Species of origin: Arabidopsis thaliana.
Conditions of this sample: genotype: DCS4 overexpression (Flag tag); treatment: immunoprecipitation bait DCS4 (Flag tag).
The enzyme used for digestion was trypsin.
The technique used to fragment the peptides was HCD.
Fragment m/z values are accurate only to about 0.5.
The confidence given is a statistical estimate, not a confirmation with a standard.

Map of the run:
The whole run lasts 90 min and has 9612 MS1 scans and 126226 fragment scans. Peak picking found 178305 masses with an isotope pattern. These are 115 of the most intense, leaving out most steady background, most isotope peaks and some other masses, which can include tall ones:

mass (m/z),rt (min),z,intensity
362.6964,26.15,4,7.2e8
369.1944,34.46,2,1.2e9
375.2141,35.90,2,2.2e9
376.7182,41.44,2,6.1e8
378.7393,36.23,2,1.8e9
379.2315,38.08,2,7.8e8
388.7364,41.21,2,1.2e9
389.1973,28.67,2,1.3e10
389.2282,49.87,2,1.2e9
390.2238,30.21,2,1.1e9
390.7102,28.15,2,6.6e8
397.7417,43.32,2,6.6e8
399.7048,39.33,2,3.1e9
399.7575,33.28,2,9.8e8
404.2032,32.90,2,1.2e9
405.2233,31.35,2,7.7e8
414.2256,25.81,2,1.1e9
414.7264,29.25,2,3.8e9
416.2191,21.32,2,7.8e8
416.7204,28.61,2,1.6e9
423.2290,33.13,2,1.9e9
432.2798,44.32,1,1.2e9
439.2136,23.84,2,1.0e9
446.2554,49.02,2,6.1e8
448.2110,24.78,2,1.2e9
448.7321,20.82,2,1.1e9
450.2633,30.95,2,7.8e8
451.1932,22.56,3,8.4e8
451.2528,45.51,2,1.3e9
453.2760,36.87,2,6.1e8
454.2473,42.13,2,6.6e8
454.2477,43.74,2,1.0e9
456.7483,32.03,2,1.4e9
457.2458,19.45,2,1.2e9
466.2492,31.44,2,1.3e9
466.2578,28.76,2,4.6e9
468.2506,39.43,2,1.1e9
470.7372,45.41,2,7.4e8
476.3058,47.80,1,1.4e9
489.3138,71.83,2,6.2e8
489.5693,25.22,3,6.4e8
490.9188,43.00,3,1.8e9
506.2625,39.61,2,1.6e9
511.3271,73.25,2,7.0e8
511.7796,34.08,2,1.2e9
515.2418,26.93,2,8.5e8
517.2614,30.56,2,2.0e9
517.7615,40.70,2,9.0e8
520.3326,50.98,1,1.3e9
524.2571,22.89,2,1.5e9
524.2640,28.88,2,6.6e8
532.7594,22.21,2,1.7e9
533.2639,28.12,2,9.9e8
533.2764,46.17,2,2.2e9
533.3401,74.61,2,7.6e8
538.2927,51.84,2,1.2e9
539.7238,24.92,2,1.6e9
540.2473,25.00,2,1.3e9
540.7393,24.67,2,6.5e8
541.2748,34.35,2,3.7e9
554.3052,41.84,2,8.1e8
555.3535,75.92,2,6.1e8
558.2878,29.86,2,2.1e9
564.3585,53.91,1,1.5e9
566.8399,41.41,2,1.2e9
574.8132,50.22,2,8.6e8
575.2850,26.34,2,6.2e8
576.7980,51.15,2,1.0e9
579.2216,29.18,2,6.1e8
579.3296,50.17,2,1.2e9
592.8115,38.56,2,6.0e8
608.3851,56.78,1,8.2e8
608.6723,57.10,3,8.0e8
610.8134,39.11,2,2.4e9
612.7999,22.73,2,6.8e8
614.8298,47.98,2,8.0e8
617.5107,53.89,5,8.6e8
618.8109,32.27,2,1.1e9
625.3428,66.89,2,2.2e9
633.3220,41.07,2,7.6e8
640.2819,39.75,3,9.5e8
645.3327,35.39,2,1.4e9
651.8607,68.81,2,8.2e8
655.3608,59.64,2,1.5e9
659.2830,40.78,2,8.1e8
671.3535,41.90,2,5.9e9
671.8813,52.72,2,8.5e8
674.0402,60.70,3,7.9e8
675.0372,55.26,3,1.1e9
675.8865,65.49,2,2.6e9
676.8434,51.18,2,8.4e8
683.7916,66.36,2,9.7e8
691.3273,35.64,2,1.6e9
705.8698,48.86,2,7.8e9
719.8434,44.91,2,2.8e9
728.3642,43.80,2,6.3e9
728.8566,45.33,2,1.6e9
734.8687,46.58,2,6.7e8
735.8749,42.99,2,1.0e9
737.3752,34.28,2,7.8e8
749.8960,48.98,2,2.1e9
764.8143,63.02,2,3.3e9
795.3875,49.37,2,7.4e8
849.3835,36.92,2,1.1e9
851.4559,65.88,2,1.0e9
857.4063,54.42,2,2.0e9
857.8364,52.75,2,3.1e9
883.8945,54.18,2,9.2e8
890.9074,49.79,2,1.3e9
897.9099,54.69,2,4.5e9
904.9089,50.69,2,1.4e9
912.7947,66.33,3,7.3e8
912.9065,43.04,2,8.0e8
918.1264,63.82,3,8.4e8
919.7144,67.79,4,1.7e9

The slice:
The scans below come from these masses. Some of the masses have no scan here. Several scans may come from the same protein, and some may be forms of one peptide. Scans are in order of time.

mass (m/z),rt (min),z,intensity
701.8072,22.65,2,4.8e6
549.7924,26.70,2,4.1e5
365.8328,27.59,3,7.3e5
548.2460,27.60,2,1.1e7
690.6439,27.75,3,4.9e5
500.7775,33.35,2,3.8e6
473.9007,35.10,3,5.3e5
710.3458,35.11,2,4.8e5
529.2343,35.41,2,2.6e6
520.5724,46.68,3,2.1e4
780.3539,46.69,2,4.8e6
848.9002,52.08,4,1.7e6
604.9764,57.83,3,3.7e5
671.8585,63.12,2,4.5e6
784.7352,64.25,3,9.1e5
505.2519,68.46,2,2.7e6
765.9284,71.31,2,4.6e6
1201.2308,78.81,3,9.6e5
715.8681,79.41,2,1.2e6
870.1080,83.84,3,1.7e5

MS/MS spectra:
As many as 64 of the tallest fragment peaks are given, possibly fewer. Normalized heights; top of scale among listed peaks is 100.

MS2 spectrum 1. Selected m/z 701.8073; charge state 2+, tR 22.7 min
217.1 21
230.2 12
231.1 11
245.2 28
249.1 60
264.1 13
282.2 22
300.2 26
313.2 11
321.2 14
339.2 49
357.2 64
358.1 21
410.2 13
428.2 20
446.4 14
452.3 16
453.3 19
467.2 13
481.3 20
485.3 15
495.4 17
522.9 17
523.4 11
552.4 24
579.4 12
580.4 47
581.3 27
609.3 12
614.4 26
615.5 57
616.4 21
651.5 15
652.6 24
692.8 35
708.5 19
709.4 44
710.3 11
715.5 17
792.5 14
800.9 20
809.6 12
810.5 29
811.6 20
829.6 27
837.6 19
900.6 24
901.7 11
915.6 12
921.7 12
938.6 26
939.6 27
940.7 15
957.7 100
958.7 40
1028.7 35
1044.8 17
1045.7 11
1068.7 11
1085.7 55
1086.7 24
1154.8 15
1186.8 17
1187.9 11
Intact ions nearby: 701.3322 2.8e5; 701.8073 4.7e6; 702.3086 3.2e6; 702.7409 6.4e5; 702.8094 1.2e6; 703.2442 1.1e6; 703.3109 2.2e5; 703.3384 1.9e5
Suggested sequence: ESTGAGANTHVETE (confident)
Assigned peaks:
y2	249.1
y5	614.4
y6	715.5
y7	829.6
y8	900.6
y9	957.7
y10	1028.7
y11	1085.7
y12	1186.8
b5	446.4
b12	1154.8
y9-H2O	939.6
y11-NH3	1068.7
precursor-H2O 2+	692.8
y8 M+1	901.7
y9-H2O M+1	940.7
y9 M+1	958.7
y11 M+1	1086.7
y12 M+1	1187.9

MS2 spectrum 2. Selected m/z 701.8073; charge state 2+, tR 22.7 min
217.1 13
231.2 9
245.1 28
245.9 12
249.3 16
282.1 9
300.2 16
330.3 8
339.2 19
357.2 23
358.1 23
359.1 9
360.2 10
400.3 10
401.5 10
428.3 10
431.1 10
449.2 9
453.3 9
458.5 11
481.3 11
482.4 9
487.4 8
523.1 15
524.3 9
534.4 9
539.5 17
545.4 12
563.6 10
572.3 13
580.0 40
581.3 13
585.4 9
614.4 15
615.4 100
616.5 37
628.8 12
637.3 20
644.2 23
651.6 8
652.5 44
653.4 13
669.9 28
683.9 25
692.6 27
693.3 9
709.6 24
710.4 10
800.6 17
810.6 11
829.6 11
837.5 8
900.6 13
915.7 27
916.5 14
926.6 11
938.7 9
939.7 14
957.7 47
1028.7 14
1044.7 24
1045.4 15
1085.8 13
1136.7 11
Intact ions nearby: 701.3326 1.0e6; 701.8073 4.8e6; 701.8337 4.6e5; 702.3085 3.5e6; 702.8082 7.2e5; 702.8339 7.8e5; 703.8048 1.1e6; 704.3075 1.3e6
Same precursor as scan 1 and at about the same time. Shared peaks include scan 1's y2, y5, y7, y8, y9, y10 and y11.
Suggested sequence: ESTGAGANTHVETE (confident)
Assigned peaks:
y2	249.3
y5	614.4
y7	829.6
y8	900.6
y9	957.7
y10	1028.7
y11	1085.8
b2	217.1
b10	926.6
y2-H2O	231.2
b3-H2O	300.2
b4-H2O	357.2
b5-H2O	428.3
b12-H2O	1136.7
precursor-H2O 2+	693.3

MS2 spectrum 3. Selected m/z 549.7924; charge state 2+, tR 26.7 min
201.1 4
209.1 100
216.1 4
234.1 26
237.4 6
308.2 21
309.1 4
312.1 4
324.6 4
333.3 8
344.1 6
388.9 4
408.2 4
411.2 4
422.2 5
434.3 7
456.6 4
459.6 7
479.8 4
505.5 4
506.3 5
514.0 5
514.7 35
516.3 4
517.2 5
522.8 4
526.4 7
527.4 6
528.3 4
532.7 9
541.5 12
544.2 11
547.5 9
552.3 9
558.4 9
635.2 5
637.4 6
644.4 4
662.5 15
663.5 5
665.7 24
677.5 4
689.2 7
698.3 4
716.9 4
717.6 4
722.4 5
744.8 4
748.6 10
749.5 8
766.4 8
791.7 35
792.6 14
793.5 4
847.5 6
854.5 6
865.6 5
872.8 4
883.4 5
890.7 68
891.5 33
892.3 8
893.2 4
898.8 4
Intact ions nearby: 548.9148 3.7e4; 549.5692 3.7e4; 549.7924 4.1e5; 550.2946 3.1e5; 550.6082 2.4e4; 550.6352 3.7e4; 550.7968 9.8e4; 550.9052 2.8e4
Suggested sequence: AHVEDITVSK (confident)
Assigned peaks:
y2	234.1
y3	333.3
y4	434.3
y5	547.5
y6	662.5
y7	791.7
y8	890.7
y9 2+	514.7
b2	209.1
b3	308.2
b5	552.3
b7	766.4
b8	865.6
y6-H2O	644.4
b7-H2O	748.6
b8-H2O	847.5
y6 M+1	663.5
y7 M+1	792.6
y8 M+1	891.5

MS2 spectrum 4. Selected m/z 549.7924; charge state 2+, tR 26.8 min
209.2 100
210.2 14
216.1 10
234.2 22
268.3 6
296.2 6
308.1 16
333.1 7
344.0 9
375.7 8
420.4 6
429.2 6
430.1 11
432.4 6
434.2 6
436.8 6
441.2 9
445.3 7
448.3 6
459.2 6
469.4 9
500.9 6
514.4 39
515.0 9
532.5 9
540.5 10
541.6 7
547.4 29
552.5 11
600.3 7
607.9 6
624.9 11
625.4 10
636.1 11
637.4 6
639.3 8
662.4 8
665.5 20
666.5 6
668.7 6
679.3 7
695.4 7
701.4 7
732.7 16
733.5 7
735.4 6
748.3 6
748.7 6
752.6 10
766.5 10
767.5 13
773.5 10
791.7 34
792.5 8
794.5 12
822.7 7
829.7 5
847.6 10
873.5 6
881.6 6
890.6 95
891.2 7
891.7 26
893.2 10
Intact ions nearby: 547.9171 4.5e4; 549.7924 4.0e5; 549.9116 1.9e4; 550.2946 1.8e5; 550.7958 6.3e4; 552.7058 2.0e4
The same precursor as scan 3 and at about the same time. The peaks in common include that scan's b7, y2, y4, y5, y6, y7, y8 and y9 2+.
Suggested sequence: AHVEDITVSK (confident)
Assigned peaks:
y2	234.2
y4	434.2
y5	547.4
y6	662.4
y7	791.7
y8	890.6
y9 2+	514.4
b2	209.2
b3	308.1
b5	552.5
b6	665.5
b7	766.5
y2-H2O	216.1
y7-H2O	773.5
y8-NH3	873.5
b7-H2O	748.3
b8-H2O	847.6
b6 M+1	666.5
y7 M+1	792.5

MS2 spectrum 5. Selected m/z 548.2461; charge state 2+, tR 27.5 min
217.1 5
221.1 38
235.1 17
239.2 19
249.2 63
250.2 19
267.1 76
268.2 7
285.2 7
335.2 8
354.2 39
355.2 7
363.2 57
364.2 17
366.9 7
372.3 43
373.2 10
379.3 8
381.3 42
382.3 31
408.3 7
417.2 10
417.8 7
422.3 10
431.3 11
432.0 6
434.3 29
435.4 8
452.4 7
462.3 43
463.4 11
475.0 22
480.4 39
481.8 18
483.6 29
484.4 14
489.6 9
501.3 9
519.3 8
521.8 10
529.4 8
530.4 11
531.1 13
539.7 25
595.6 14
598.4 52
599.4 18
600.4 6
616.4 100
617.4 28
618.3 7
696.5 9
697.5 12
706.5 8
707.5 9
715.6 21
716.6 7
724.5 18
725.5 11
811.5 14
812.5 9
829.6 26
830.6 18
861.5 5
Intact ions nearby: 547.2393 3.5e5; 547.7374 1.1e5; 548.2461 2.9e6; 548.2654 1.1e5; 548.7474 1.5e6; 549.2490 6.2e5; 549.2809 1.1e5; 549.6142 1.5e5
Suggested sequence: EHNVPFHTD (confident)
Assigned peaks:
y2	235.1
y3	372.3
y4	519.3
y5	616.4
y6	715.6
y7	829.6
b2	267.1
b3	381.3
b4	480.4
b6	724.5
b7	861.5
y2-H2O	217.1
y4-H2O	501.3
y6-H2O	697.5
y7-H2O	811.5
b2-H2O	249.2
b3-H2O	363.2
b4-H2O	462.3
b6-H2O	706.5
b6-NH3	707.5
a2	239.2
a4	452.4
a6	696.5
y3 M+1	373.2
b4-H2O M+1	463.4
y5 M+1	617.4
y6 M+1	716.6
y7 M+1	830.6

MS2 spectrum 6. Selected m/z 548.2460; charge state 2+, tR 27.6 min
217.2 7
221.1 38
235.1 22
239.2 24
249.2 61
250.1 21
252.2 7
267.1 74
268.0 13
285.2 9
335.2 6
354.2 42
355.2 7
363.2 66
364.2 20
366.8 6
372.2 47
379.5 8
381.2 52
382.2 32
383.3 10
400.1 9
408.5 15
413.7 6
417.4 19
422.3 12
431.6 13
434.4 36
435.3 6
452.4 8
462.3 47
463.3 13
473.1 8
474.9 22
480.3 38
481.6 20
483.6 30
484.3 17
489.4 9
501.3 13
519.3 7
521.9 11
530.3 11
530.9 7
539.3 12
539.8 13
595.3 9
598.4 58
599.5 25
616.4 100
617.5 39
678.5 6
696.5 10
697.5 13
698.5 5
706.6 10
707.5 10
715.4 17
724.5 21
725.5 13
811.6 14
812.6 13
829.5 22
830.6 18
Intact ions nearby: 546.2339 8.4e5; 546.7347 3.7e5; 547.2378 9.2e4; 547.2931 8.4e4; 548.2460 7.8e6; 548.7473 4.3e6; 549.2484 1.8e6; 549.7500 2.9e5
The same precursor as scan 5 and at about the same time. Recurring here: scan 5's b4, b6, y2, y3, y4, y5, y6 and y7.
Suggested sequence: EHNVPFHTD (confident)
Assigned peaks:
y2	235.1
y3	372.2
y4	519.3
y5	616.4
y6	715.4
y7	829.5
b2	267.1
b3	381.2
b4	480.3
b6	724.5
y2-H2O	217.2
b2-H2O	249.2
b3-H2O	363.2
b4-H2O	462.3
a2	239.2
precursor-H2O 2+	539.3
b4-H2O M+1	463.3
y5 M+1	617.5
b6 M+1	725.5

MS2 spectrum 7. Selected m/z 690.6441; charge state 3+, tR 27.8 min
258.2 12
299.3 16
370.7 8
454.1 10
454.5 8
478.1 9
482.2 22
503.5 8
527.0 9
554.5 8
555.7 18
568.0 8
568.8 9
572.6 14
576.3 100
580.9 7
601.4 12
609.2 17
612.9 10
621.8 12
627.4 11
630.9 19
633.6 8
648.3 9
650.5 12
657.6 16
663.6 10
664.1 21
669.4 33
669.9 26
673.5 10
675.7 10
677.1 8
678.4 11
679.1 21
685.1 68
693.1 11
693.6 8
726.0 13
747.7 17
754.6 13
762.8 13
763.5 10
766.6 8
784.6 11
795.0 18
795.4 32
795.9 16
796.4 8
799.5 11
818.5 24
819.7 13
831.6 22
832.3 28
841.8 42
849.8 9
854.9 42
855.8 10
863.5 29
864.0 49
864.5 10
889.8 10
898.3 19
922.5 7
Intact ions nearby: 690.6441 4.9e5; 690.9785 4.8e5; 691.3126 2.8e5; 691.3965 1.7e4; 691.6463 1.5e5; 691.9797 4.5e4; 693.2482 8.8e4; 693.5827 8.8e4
Suggested sequence: GSSIHGSIDM(ox)NHADENLEK (confident)
Assigned peaks:
y4	503.5
y6	747.7
y7	818.5
y10 2+	609.2
y13 2+	766.6
y14 2+	795.0
y15 3+	576.3
b15 2+	784.6
b16 2+	841.8
b17 2+	898.3
precursor-H2O 3+	685.1
y7 M+1	819.7

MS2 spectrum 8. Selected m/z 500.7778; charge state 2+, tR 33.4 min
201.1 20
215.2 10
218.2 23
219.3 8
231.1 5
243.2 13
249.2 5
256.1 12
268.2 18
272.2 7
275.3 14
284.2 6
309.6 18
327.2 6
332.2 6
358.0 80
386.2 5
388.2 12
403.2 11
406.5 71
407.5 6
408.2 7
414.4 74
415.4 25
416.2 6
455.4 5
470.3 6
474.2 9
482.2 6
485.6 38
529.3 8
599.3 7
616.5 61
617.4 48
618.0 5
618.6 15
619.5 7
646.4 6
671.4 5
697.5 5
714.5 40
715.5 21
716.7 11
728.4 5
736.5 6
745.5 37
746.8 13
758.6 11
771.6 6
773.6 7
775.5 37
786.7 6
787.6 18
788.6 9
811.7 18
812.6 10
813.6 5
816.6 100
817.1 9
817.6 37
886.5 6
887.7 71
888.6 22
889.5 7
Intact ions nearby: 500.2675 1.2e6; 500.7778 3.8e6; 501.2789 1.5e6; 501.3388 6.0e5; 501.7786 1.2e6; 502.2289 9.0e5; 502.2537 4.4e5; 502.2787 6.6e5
Suggested sequence: IAAEMAPVAK (confident)
Assigned peaks:
y2	218.2
y4	414.4
y5	485.6
y6	616.5
y7	745.5
y8	816.6
y9	887.7
y4 M+1	415.4
y9 M+1	888.6

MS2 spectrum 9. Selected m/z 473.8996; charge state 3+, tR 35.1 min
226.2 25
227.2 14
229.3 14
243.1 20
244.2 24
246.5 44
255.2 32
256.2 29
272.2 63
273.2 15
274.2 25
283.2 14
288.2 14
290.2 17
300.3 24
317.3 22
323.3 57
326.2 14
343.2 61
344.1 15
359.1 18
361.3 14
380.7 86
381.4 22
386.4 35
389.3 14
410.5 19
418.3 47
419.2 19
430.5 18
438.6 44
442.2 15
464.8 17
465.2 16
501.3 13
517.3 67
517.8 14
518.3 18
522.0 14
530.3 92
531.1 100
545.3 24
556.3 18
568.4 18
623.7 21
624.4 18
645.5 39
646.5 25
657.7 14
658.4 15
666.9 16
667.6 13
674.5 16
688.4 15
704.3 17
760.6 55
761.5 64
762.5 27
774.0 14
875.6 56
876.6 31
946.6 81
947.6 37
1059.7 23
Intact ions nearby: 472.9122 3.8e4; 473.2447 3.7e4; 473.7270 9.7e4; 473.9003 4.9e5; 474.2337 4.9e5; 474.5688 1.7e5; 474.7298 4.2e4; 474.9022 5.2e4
Suggested sequence: SSWLADDKVQDR (confident)
Assigned peaks:
y2	290.2
y3	418.3
y4	517.3
y5	645.5
y5 2+	323.3
y6	760.6
y6 2+	380.7
y7	875.6
y7 2+	438.6
y8	946.6
y9	1059.7
y9 2+	530.3
y11 2+	666.9
b3	361.3
y10 2+ or b11 2+	623.7
y7 M+1	876.6
y8 M+1	947.6

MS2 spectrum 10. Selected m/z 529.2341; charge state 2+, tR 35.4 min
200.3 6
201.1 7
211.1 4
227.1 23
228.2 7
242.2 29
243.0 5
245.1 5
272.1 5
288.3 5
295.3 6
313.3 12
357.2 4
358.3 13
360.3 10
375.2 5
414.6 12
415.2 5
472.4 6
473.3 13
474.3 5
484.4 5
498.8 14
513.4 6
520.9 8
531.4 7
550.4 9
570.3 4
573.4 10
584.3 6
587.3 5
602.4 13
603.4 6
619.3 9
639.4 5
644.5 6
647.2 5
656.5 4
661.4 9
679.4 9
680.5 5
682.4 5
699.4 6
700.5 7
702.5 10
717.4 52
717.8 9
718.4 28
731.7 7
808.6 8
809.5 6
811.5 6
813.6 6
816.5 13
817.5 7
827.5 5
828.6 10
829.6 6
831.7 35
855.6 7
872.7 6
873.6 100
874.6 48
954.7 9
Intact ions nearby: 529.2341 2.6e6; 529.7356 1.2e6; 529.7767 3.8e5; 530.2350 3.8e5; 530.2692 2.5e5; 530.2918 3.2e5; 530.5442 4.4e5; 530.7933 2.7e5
Suggested sequence: ALGVDEDMAH (confident)
Assigned peaks:
y2	227.1
y3	358.3
y4	473.3
y5	602.4
y6	717.4
y7	816.5
y8	873.6
b3	242.2
b7	700.5
b8	831.7
y5-H2O	584.3
y6-H2O	699.4
b7-H2O	682.4
a4	313.3
y4 M+1	474.3
y5 M+1	603.4
y7 M+1	817.5
y8 M+1	874.6

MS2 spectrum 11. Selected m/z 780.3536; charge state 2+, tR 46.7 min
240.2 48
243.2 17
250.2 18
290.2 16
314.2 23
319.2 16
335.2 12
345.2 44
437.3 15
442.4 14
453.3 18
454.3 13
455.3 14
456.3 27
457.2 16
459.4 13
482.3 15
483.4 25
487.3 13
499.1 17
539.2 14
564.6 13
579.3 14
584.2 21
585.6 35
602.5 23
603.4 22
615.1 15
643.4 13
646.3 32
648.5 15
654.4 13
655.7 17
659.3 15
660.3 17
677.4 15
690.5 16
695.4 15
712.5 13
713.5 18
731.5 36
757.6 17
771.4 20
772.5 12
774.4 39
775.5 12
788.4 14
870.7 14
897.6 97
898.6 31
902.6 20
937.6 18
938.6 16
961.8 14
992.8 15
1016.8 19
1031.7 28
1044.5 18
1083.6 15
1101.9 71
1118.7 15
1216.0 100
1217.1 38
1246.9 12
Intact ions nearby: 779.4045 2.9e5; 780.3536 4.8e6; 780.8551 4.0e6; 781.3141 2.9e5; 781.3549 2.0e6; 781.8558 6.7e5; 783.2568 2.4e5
Suggested sequence: ALEKPDGGEFGNYY (confident)
Assigned peaks:
y2	345.2
y3	459.4
y10	1118.7
b3	314.2
b4	442.4
b6	654.4
b9	897.6
b10	1044.5
y6-H2O	774.4
b11-H2O	1083.6
precursor-H2O 2+	771.4
y6-H2O M+1	775.5
b9 M+1	898.6

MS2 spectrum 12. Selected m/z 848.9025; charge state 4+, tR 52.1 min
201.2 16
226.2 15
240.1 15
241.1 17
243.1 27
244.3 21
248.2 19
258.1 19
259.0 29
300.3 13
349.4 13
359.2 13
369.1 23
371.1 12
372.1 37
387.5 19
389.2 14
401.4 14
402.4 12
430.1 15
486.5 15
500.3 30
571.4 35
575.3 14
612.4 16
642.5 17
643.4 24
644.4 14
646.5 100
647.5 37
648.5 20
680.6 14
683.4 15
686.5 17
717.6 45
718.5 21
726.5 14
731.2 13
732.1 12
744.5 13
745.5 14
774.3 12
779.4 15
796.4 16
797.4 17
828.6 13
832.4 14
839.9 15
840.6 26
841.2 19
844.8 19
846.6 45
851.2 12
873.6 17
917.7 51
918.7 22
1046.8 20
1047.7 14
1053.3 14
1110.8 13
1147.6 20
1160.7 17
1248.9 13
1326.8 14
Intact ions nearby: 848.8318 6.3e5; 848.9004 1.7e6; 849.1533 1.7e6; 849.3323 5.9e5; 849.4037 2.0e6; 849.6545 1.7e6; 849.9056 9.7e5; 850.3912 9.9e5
Suggested sequence: (ac)-AEEQAATAMETSAVEKQPETTTEAEAPSLTTK (probable)
Assigned peaks:
y2	248.2
y3	349.4
y6	646.5
y7	717.6
y8	846.6
y9	917.7
y10	1046.8
y11	1147.6
y12	1248.9
b2	243.1
b3	372.1
b4	500.3
b5	571.4
b6	642.5
y8-H2O	828.6
b7-NH3	726.5
b8-H2O	796.4
b8-NH3	797.4
precursor-H2O 4+	844.8
y6 M+1	647.5
y7 M+1	718.5
y9 M+1	918.7
y10 M+1	1047.7

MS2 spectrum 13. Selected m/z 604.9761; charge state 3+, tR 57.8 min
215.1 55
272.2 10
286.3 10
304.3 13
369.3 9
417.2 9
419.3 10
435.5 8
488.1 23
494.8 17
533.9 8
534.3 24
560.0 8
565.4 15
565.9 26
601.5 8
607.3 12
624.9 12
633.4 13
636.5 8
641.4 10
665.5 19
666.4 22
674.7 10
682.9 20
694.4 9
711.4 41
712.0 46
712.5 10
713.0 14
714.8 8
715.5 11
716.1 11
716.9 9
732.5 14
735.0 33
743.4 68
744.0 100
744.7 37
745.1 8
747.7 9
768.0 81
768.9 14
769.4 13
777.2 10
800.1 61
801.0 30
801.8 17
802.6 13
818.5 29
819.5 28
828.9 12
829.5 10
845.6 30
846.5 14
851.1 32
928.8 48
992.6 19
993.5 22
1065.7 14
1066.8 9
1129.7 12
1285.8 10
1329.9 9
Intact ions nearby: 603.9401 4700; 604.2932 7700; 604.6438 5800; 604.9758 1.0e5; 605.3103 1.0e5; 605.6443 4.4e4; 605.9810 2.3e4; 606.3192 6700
Suggested sequence: ITIGVEAHM(ox)LEDALER (confident)
Assigned peaks:
y2	304.3
y3	417.2
y6	732.5
y7	845.6
y8	992.6
y9	1129.7
y9 2+	565.4
y11 2+	665.5
y12 2+	714.8
y13 2+	743.4
y14 2+	800.1
y14 3+	533.9
b2	215.1
y2-H2O	286.3
b7-H2O	666.4
y7 M+1	846.5

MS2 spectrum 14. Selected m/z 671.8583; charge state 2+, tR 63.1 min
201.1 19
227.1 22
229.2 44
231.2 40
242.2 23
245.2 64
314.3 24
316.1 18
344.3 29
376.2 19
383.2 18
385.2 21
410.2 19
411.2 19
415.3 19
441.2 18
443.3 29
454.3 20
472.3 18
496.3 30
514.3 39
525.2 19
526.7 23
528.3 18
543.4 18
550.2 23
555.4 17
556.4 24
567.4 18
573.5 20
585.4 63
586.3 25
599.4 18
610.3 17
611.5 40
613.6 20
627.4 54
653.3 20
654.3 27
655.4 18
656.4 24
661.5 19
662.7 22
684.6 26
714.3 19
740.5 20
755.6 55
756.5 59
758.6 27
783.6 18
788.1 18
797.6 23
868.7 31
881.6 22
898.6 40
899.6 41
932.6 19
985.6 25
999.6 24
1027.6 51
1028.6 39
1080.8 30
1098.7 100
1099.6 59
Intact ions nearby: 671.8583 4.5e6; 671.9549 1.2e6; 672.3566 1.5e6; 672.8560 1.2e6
Suggested sequence: DDLKLPTDEALL (confident)
Assigned peaks:
y2	245.2
y6	661.5
y7	758.6
b2	231.2
b3	344.3
b4	472.3
b5	585.4
b7	783.6
b8	898.6
b9	1027.6
b9 2+	514.3
b10	1098.7
y7-H2O	740.5
b4-H2O	454.3
b5-H2O	567.4
y9 or a9	999.6
b5 M+1	586.3
b9 M+1	1028.6
b10 M+1	1099.6

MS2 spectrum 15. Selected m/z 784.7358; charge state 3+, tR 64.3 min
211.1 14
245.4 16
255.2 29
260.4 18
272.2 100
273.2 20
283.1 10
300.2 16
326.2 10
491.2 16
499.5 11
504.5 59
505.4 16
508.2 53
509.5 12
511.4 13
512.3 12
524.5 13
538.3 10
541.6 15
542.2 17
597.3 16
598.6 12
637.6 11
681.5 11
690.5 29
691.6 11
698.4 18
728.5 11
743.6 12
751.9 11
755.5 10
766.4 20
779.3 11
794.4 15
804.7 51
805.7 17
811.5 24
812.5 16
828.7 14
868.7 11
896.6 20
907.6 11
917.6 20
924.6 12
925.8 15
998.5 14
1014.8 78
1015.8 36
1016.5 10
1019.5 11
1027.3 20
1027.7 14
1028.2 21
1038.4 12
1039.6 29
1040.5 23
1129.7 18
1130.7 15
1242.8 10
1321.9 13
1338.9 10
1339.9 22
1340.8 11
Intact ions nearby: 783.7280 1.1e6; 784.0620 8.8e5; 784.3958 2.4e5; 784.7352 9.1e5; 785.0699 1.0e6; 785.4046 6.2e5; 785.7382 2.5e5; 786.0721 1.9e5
Suggested sequence: WIGSSNHNTLLDPLNGEPFIK (confident)
Assigned peaks:
y2	260.4
y4	504.5
y6	690.5
y7	804.7
y8	917.6
y9	1014.8
y9 2+	508.2
y10	1129.7
y11	1242.8
y19 2+	1027.3
b2	300.2
b8	896.6
b9 2+	499.5
b12	1338.9
b19-H2O 2+	1038.4
a2	272.2
y4 M+1	505.4
y6 M+1	691.6
y7 M+1	805.7
y9 M+1	1015.8
y10 M+1	1130.7

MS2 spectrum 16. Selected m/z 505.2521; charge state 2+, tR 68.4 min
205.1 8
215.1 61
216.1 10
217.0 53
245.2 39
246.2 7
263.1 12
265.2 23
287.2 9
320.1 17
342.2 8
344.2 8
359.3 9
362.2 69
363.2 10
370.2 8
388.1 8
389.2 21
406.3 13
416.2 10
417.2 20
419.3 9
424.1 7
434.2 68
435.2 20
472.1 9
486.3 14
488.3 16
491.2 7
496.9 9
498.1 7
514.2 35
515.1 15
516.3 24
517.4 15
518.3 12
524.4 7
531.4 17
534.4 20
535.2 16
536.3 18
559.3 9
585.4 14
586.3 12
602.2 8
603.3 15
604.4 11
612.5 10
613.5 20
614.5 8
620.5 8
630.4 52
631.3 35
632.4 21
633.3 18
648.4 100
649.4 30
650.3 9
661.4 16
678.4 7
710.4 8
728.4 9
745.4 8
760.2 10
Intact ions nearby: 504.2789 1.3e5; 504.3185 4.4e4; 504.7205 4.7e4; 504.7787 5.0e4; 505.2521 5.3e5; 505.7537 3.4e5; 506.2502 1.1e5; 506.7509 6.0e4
Suggested sequence: TIFGDNPFV (confident)
Assigned peaks:
y2	265.2
y6	648.4
b2	215.1
b4	419.3
b7	745.4
b3-H2O or y3-H2O	344.2
y3 or b3	362.2
y6 M+1	649.4

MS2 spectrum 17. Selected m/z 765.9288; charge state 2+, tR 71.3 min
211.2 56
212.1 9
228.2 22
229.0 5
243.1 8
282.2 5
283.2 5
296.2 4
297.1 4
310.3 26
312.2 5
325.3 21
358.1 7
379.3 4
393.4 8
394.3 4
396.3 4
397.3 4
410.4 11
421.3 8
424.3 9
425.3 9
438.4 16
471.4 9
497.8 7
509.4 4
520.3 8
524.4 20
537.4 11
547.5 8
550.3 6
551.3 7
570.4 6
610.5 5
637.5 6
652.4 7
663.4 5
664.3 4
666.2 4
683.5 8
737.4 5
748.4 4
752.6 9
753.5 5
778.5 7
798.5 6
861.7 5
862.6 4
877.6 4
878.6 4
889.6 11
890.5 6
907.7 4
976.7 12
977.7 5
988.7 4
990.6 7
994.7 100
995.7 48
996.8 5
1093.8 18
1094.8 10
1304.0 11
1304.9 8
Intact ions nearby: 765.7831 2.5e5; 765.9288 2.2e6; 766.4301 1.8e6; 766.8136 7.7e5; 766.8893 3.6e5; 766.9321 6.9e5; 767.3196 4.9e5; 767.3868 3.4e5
Suggested sequence: INPLVPVDLVIDHS (confident)
Assigned peaks:
y2	243.1
y3	358.1
y4	471.4
y5	570.4
y6	683.5
y7	798.5
y9	994.7
y10	1093.8
y10 2+	547.5
y12	1304.0
y12 2+	652.4
b2	228.2
b3	325.3
b4	438.4
b5	537.4
y9-H2O	976.7
b2-NH3	211.2
b4-NH3	421.3
b5-NH3	520.3
a4	410.4
a5	509.4
y9-H2O M+1	977.7
y9 M+1	995.7
y10 M+1	1094.8
y12 M+1	1304.9

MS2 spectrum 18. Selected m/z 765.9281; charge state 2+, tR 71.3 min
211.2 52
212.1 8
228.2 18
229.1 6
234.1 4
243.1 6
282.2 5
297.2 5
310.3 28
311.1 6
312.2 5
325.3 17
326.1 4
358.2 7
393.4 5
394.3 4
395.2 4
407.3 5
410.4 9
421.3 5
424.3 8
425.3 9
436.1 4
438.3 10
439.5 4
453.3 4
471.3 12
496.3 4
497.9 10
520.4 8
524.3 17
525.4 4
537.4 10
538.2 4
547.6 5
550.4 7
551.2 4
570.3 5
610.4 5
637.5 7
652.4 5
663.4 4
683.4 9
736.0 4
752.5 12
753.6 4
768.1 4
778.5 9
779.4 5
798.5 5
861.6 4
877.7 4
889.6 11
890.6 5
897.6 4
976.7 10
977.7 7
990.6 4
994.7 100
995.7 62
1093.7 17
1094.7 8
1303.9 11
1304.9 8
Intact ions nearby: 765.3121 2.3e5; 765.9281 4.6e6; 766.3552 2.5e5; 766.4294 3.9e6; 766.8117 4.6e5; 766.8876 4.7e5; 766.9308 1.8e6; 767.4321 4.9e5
The same precursor as scan 17 and at about the same time. Shared peaks include that scan's y4, y5, y6, y7, y9, y10, y12 and y12 2+.
Suggested sequence: INPLVPVDLVIDHS (confident)
Assigned peaks:
y2	243.1
y3	358.2
y4	471.3
y5	570.3
y6	683.4
y7	798.5
y8	897.6
y9	994.7
y9 2+	497.9
y10	1093.7
y12	1303.9
y12 2+	652.4
b2	228.2
b3	325.3
b4	438.3
b5	537.4
y4-H2O	453.3
b2-NH3	211.2
b4-NH3	421.3
b5-NH3	520.4
a3	297.2
a4	410.4
b4 M+1	439.5
b5 M+1	538.2
y9 M+1	995.7
y10 M+1	1094.7
y12 M+1	1304.9

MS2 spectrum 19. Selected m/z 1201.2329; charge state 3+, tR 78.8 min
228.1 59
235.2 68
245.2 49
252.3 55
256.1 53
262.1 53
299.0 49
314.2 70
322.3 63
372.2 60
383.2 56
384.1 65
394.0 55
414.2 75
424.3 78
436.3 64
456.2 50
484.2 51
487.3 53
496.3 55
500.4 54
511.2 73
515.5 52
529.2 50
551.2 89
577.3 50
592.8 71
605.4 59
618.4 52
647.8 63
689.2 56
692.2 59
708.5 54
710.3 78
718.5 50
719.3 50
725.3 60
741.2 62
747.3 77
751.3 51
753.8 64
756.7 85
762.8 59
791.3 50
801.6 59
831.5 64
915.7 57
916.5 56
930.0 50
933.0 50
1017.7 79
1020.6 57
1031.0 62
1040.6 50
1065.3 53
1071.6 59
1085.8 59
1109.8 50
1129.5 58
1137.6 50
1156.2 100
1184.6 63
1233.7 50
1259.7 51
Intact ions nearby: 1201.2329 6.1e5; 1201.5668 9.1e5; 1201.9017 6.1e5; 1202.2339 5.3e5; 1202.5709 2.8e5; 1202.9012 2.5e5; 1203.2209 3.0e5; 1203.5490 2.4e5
Suggested sequence: no confident match

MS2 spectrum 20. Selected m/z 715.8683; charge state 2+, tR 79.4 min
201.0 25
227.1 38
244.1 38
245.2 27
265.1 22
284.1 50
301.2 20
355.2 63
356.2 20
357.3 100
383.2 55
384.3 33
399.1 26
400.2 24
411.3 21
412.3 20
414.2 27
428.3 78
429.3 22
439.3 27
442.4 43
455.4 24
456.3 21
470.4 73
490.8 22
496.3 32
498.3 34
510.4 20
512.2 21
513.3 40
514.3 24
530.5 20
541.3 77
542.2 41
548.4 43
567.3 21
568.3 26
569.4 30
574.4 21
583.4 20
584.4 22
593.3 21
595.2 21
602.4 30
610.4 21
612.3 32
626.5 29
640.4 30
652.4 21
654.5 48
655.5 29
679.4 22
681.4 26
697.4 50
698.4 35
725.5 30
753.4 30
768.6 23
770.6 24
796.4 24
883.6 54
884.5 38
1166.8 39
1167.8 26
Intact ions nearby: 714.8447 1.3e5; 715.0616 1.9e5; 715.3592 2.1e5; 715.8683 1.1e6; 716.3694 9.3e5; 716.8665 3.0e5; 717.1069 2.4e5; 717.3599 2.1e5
Suggested sequence: IGWIALNDPEGVF (confident)
Assigned peaks:
y2	265.1
y5	548.4
b3	357.3
b4	470.4
b5	541.3
b6	654.5
b7	768.6
b8	883.6
b11	1166.8
a4	442.4
a6	626.5
b8 M+1	884.5
b11 M+1	1167.8

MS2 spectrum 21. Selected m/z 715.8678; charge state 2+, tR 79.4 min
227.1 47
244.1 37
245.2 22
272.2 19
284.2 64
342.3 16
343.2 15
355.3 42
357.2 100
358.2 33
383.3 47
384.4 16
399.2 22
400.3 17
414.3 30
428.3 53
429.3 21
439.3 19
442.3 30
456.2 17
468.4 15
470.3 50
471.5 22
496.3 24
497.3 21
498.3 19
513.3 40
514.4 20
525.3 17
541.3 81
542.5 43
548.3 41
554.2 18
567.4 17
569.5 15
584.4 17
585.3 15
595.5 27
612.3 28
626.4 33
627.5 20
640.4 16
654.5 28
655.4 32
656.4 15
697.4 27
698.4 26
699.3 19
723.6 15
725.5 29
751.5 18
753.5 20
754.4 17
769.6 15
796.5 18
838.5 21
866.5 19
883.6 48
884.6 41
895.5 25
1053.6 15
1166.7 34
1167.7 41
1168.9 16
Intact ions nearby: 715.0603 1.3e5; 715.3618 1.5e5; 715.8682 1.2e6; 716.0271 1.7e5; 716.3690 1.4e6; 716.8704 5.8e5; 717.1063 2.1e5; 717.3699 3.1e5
The same precursor as scan 20 and at about the same time. Shared peaks include that scan's b3, b4, b5, b6, b8, b11 and y5.
Suggested sequence: IGWIALNDPEGVF (confident)
Assigned peaks:
y5	548.3
b3	357.2
b4	470.3
b5	541.3
b6	654.5
b8	883.6
b11	1166.7
b7-NH3	751.5
b8-NH3	866.5
a4	442.3
a5	513.3
b3 M+1	358.2

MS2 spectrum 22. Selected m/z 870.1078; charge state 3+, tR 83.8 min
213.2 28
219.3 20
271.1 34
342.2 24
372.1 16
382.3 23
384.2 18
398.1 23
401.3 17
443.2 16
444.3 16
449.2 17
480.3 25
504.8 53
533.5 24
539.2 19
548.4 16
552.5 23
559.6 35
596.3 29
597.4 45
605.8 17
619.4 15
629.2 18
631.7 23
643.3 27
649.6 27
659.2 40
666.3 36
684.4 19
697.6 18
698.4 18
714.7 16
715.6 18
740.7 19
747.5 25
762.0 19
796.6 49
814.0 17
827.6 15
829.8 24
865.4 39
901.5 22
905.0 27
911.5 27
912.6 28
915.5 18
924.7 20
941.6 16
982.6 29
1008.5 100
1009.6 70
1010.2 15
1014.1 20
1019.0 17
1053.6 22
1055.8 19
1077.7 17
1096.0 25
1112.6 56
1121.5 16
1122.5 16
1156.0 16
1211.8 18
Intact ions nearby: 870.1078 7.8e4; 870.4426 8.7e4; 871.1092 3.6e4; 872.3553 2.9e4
Suggested sequence: AVENGPDLSVFVGDLSPDVTDVLLH (probable)
Assigned peaks:
y3	382.3
y5	596.3
y6	697.6
y7	796.6
y8	911.5
y9	1008.5
y9 2+	504.8
y10 2+	548.4
y14 2+	740.7
y15 2+	814.0
b10	982.6
b13 2+	643.3
b7-NH3	666.3
b9-H2O	865.4
b11-NH3	1112.6
b21-H2O 2+	1055.8
y9 M+1	1009.6

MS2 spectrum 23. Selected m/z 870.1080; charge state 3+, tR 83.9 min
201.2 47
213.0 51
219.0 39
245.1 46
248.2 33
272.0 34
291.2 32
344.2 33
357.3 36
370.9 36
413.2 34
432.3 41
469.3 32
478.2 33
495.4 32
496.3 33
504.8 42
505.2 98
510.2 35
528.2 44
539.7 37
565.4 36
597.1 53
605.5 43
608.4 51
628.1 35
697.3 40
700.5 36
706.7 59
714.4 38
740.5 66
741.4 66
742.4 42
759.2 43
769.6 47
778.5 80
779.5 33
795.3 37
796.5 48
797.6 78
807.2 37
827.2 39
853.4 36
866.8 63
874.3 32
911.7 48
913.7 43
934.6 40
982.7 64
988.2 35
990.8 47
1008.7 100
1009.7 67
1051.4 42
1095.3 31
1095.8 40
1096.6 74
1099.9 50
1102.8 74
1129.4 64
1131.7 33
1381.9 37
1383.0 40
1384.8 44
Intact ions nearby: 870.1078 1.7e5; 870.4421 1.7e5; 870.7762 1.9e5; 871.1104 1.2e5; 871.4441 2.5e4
Same precursor as scan 22 and at about the same time. The peaks in common include scan 22's b10, y6, y8, y9 and y14 2+.
Suggested sequence: AVENGPDLSVFVGDLSPDVTDVLLH (likely)
Assigned peaks:
y6	697.3
y8	911.7
y9	1008.7
y10	1095.8
y14 2+	740.5
b10	982.7
y7 or b8	796.5
y9 M+1	1009.7

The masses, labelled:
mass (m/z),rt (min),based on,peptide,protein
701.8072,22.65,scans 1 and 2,ESTGAGANTHVETE,VPS26A (or a close relative)
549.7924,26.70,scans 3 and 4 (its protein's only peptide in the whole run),AHVEDITVSK,CHX20 (rests on one peptide)
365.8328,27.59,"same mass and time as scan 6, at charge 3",EHNVPFHTD,NIFS1
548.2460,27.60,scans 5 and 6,EHNVPFHTD,NIFS1
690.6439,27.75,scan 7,GSSIHGSIDM(ox)NHADENLEK,SS4
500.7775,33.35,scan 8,IAAEMAPVAK,SS4
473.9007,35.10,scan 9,SSWLADDKVQDR,RNR1
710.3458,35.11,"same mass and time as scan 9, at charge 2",SSWLADDKVQDR,RNR1
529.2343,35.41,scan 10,ALGVDEDMAH,NIFS1
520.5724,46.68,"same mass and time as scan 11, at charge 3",ALEKPDGGEFGNYY,ACO1
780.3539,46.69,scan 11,ALEKPDGGEFGNYY,ACO1
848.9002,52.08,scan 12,(ac)-AEEQAATAMETSAVEKQPETTTEAEAPSLTTK,AT3G11930 protein (B9DG73)
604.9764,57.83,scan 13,ITIGVEAHM(ox)LEDALER,SUR1
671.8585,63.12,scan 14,DDLKLPTDEALL,ELF5A-3
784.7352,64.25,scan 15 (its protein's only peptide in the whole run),WIGSSNHNTLLDPLNGEPFIK,ALDH12A1 (rests on one peptide)
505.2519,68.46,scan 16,TIFGDNPFV,SUR1
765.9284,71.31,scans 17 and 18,INPLVPVDLVIDHS,ACO1 (or a close relative)
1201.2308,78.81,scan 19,unknown,-
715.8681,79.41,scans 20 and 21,IGWIALNDPEGVF,SUR1
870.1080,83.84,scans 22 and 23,AVENGPDLSVFVGDLSPDVTDVLLH,RBP47B

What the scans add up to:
- Scans 5, 6 and 10: 2 peptides of Cysteine desulfurase, mitochondrial (NIFS1, O49543). These scans cover residues 220-228 and 390-399 of its 453 residues.
- Scans 7 and 8: 2 peptides of Probable starch synthase 4, chloroplastic/amyloplastic (SS4, Q0WVX5). These scans cover residues 102-120 and 547-556 of its 1040 residues.
- Scans 11, 17 and 18: 2 peptides of Aconitate hydratase 1 (ACO1, Q42560). These scans cover residues 13-26 and 118-131 of its 898 residues. 1 of the peptides could also come from a close relative.
- Scans 13, 16, 20 and 21: 3 peptides of S-alkyl-thiohydroximate lyase SUR1 (SUR1, Q9SIV0). These scans cover residues 249-257, 285-297 and 416-431 of its 462 residues.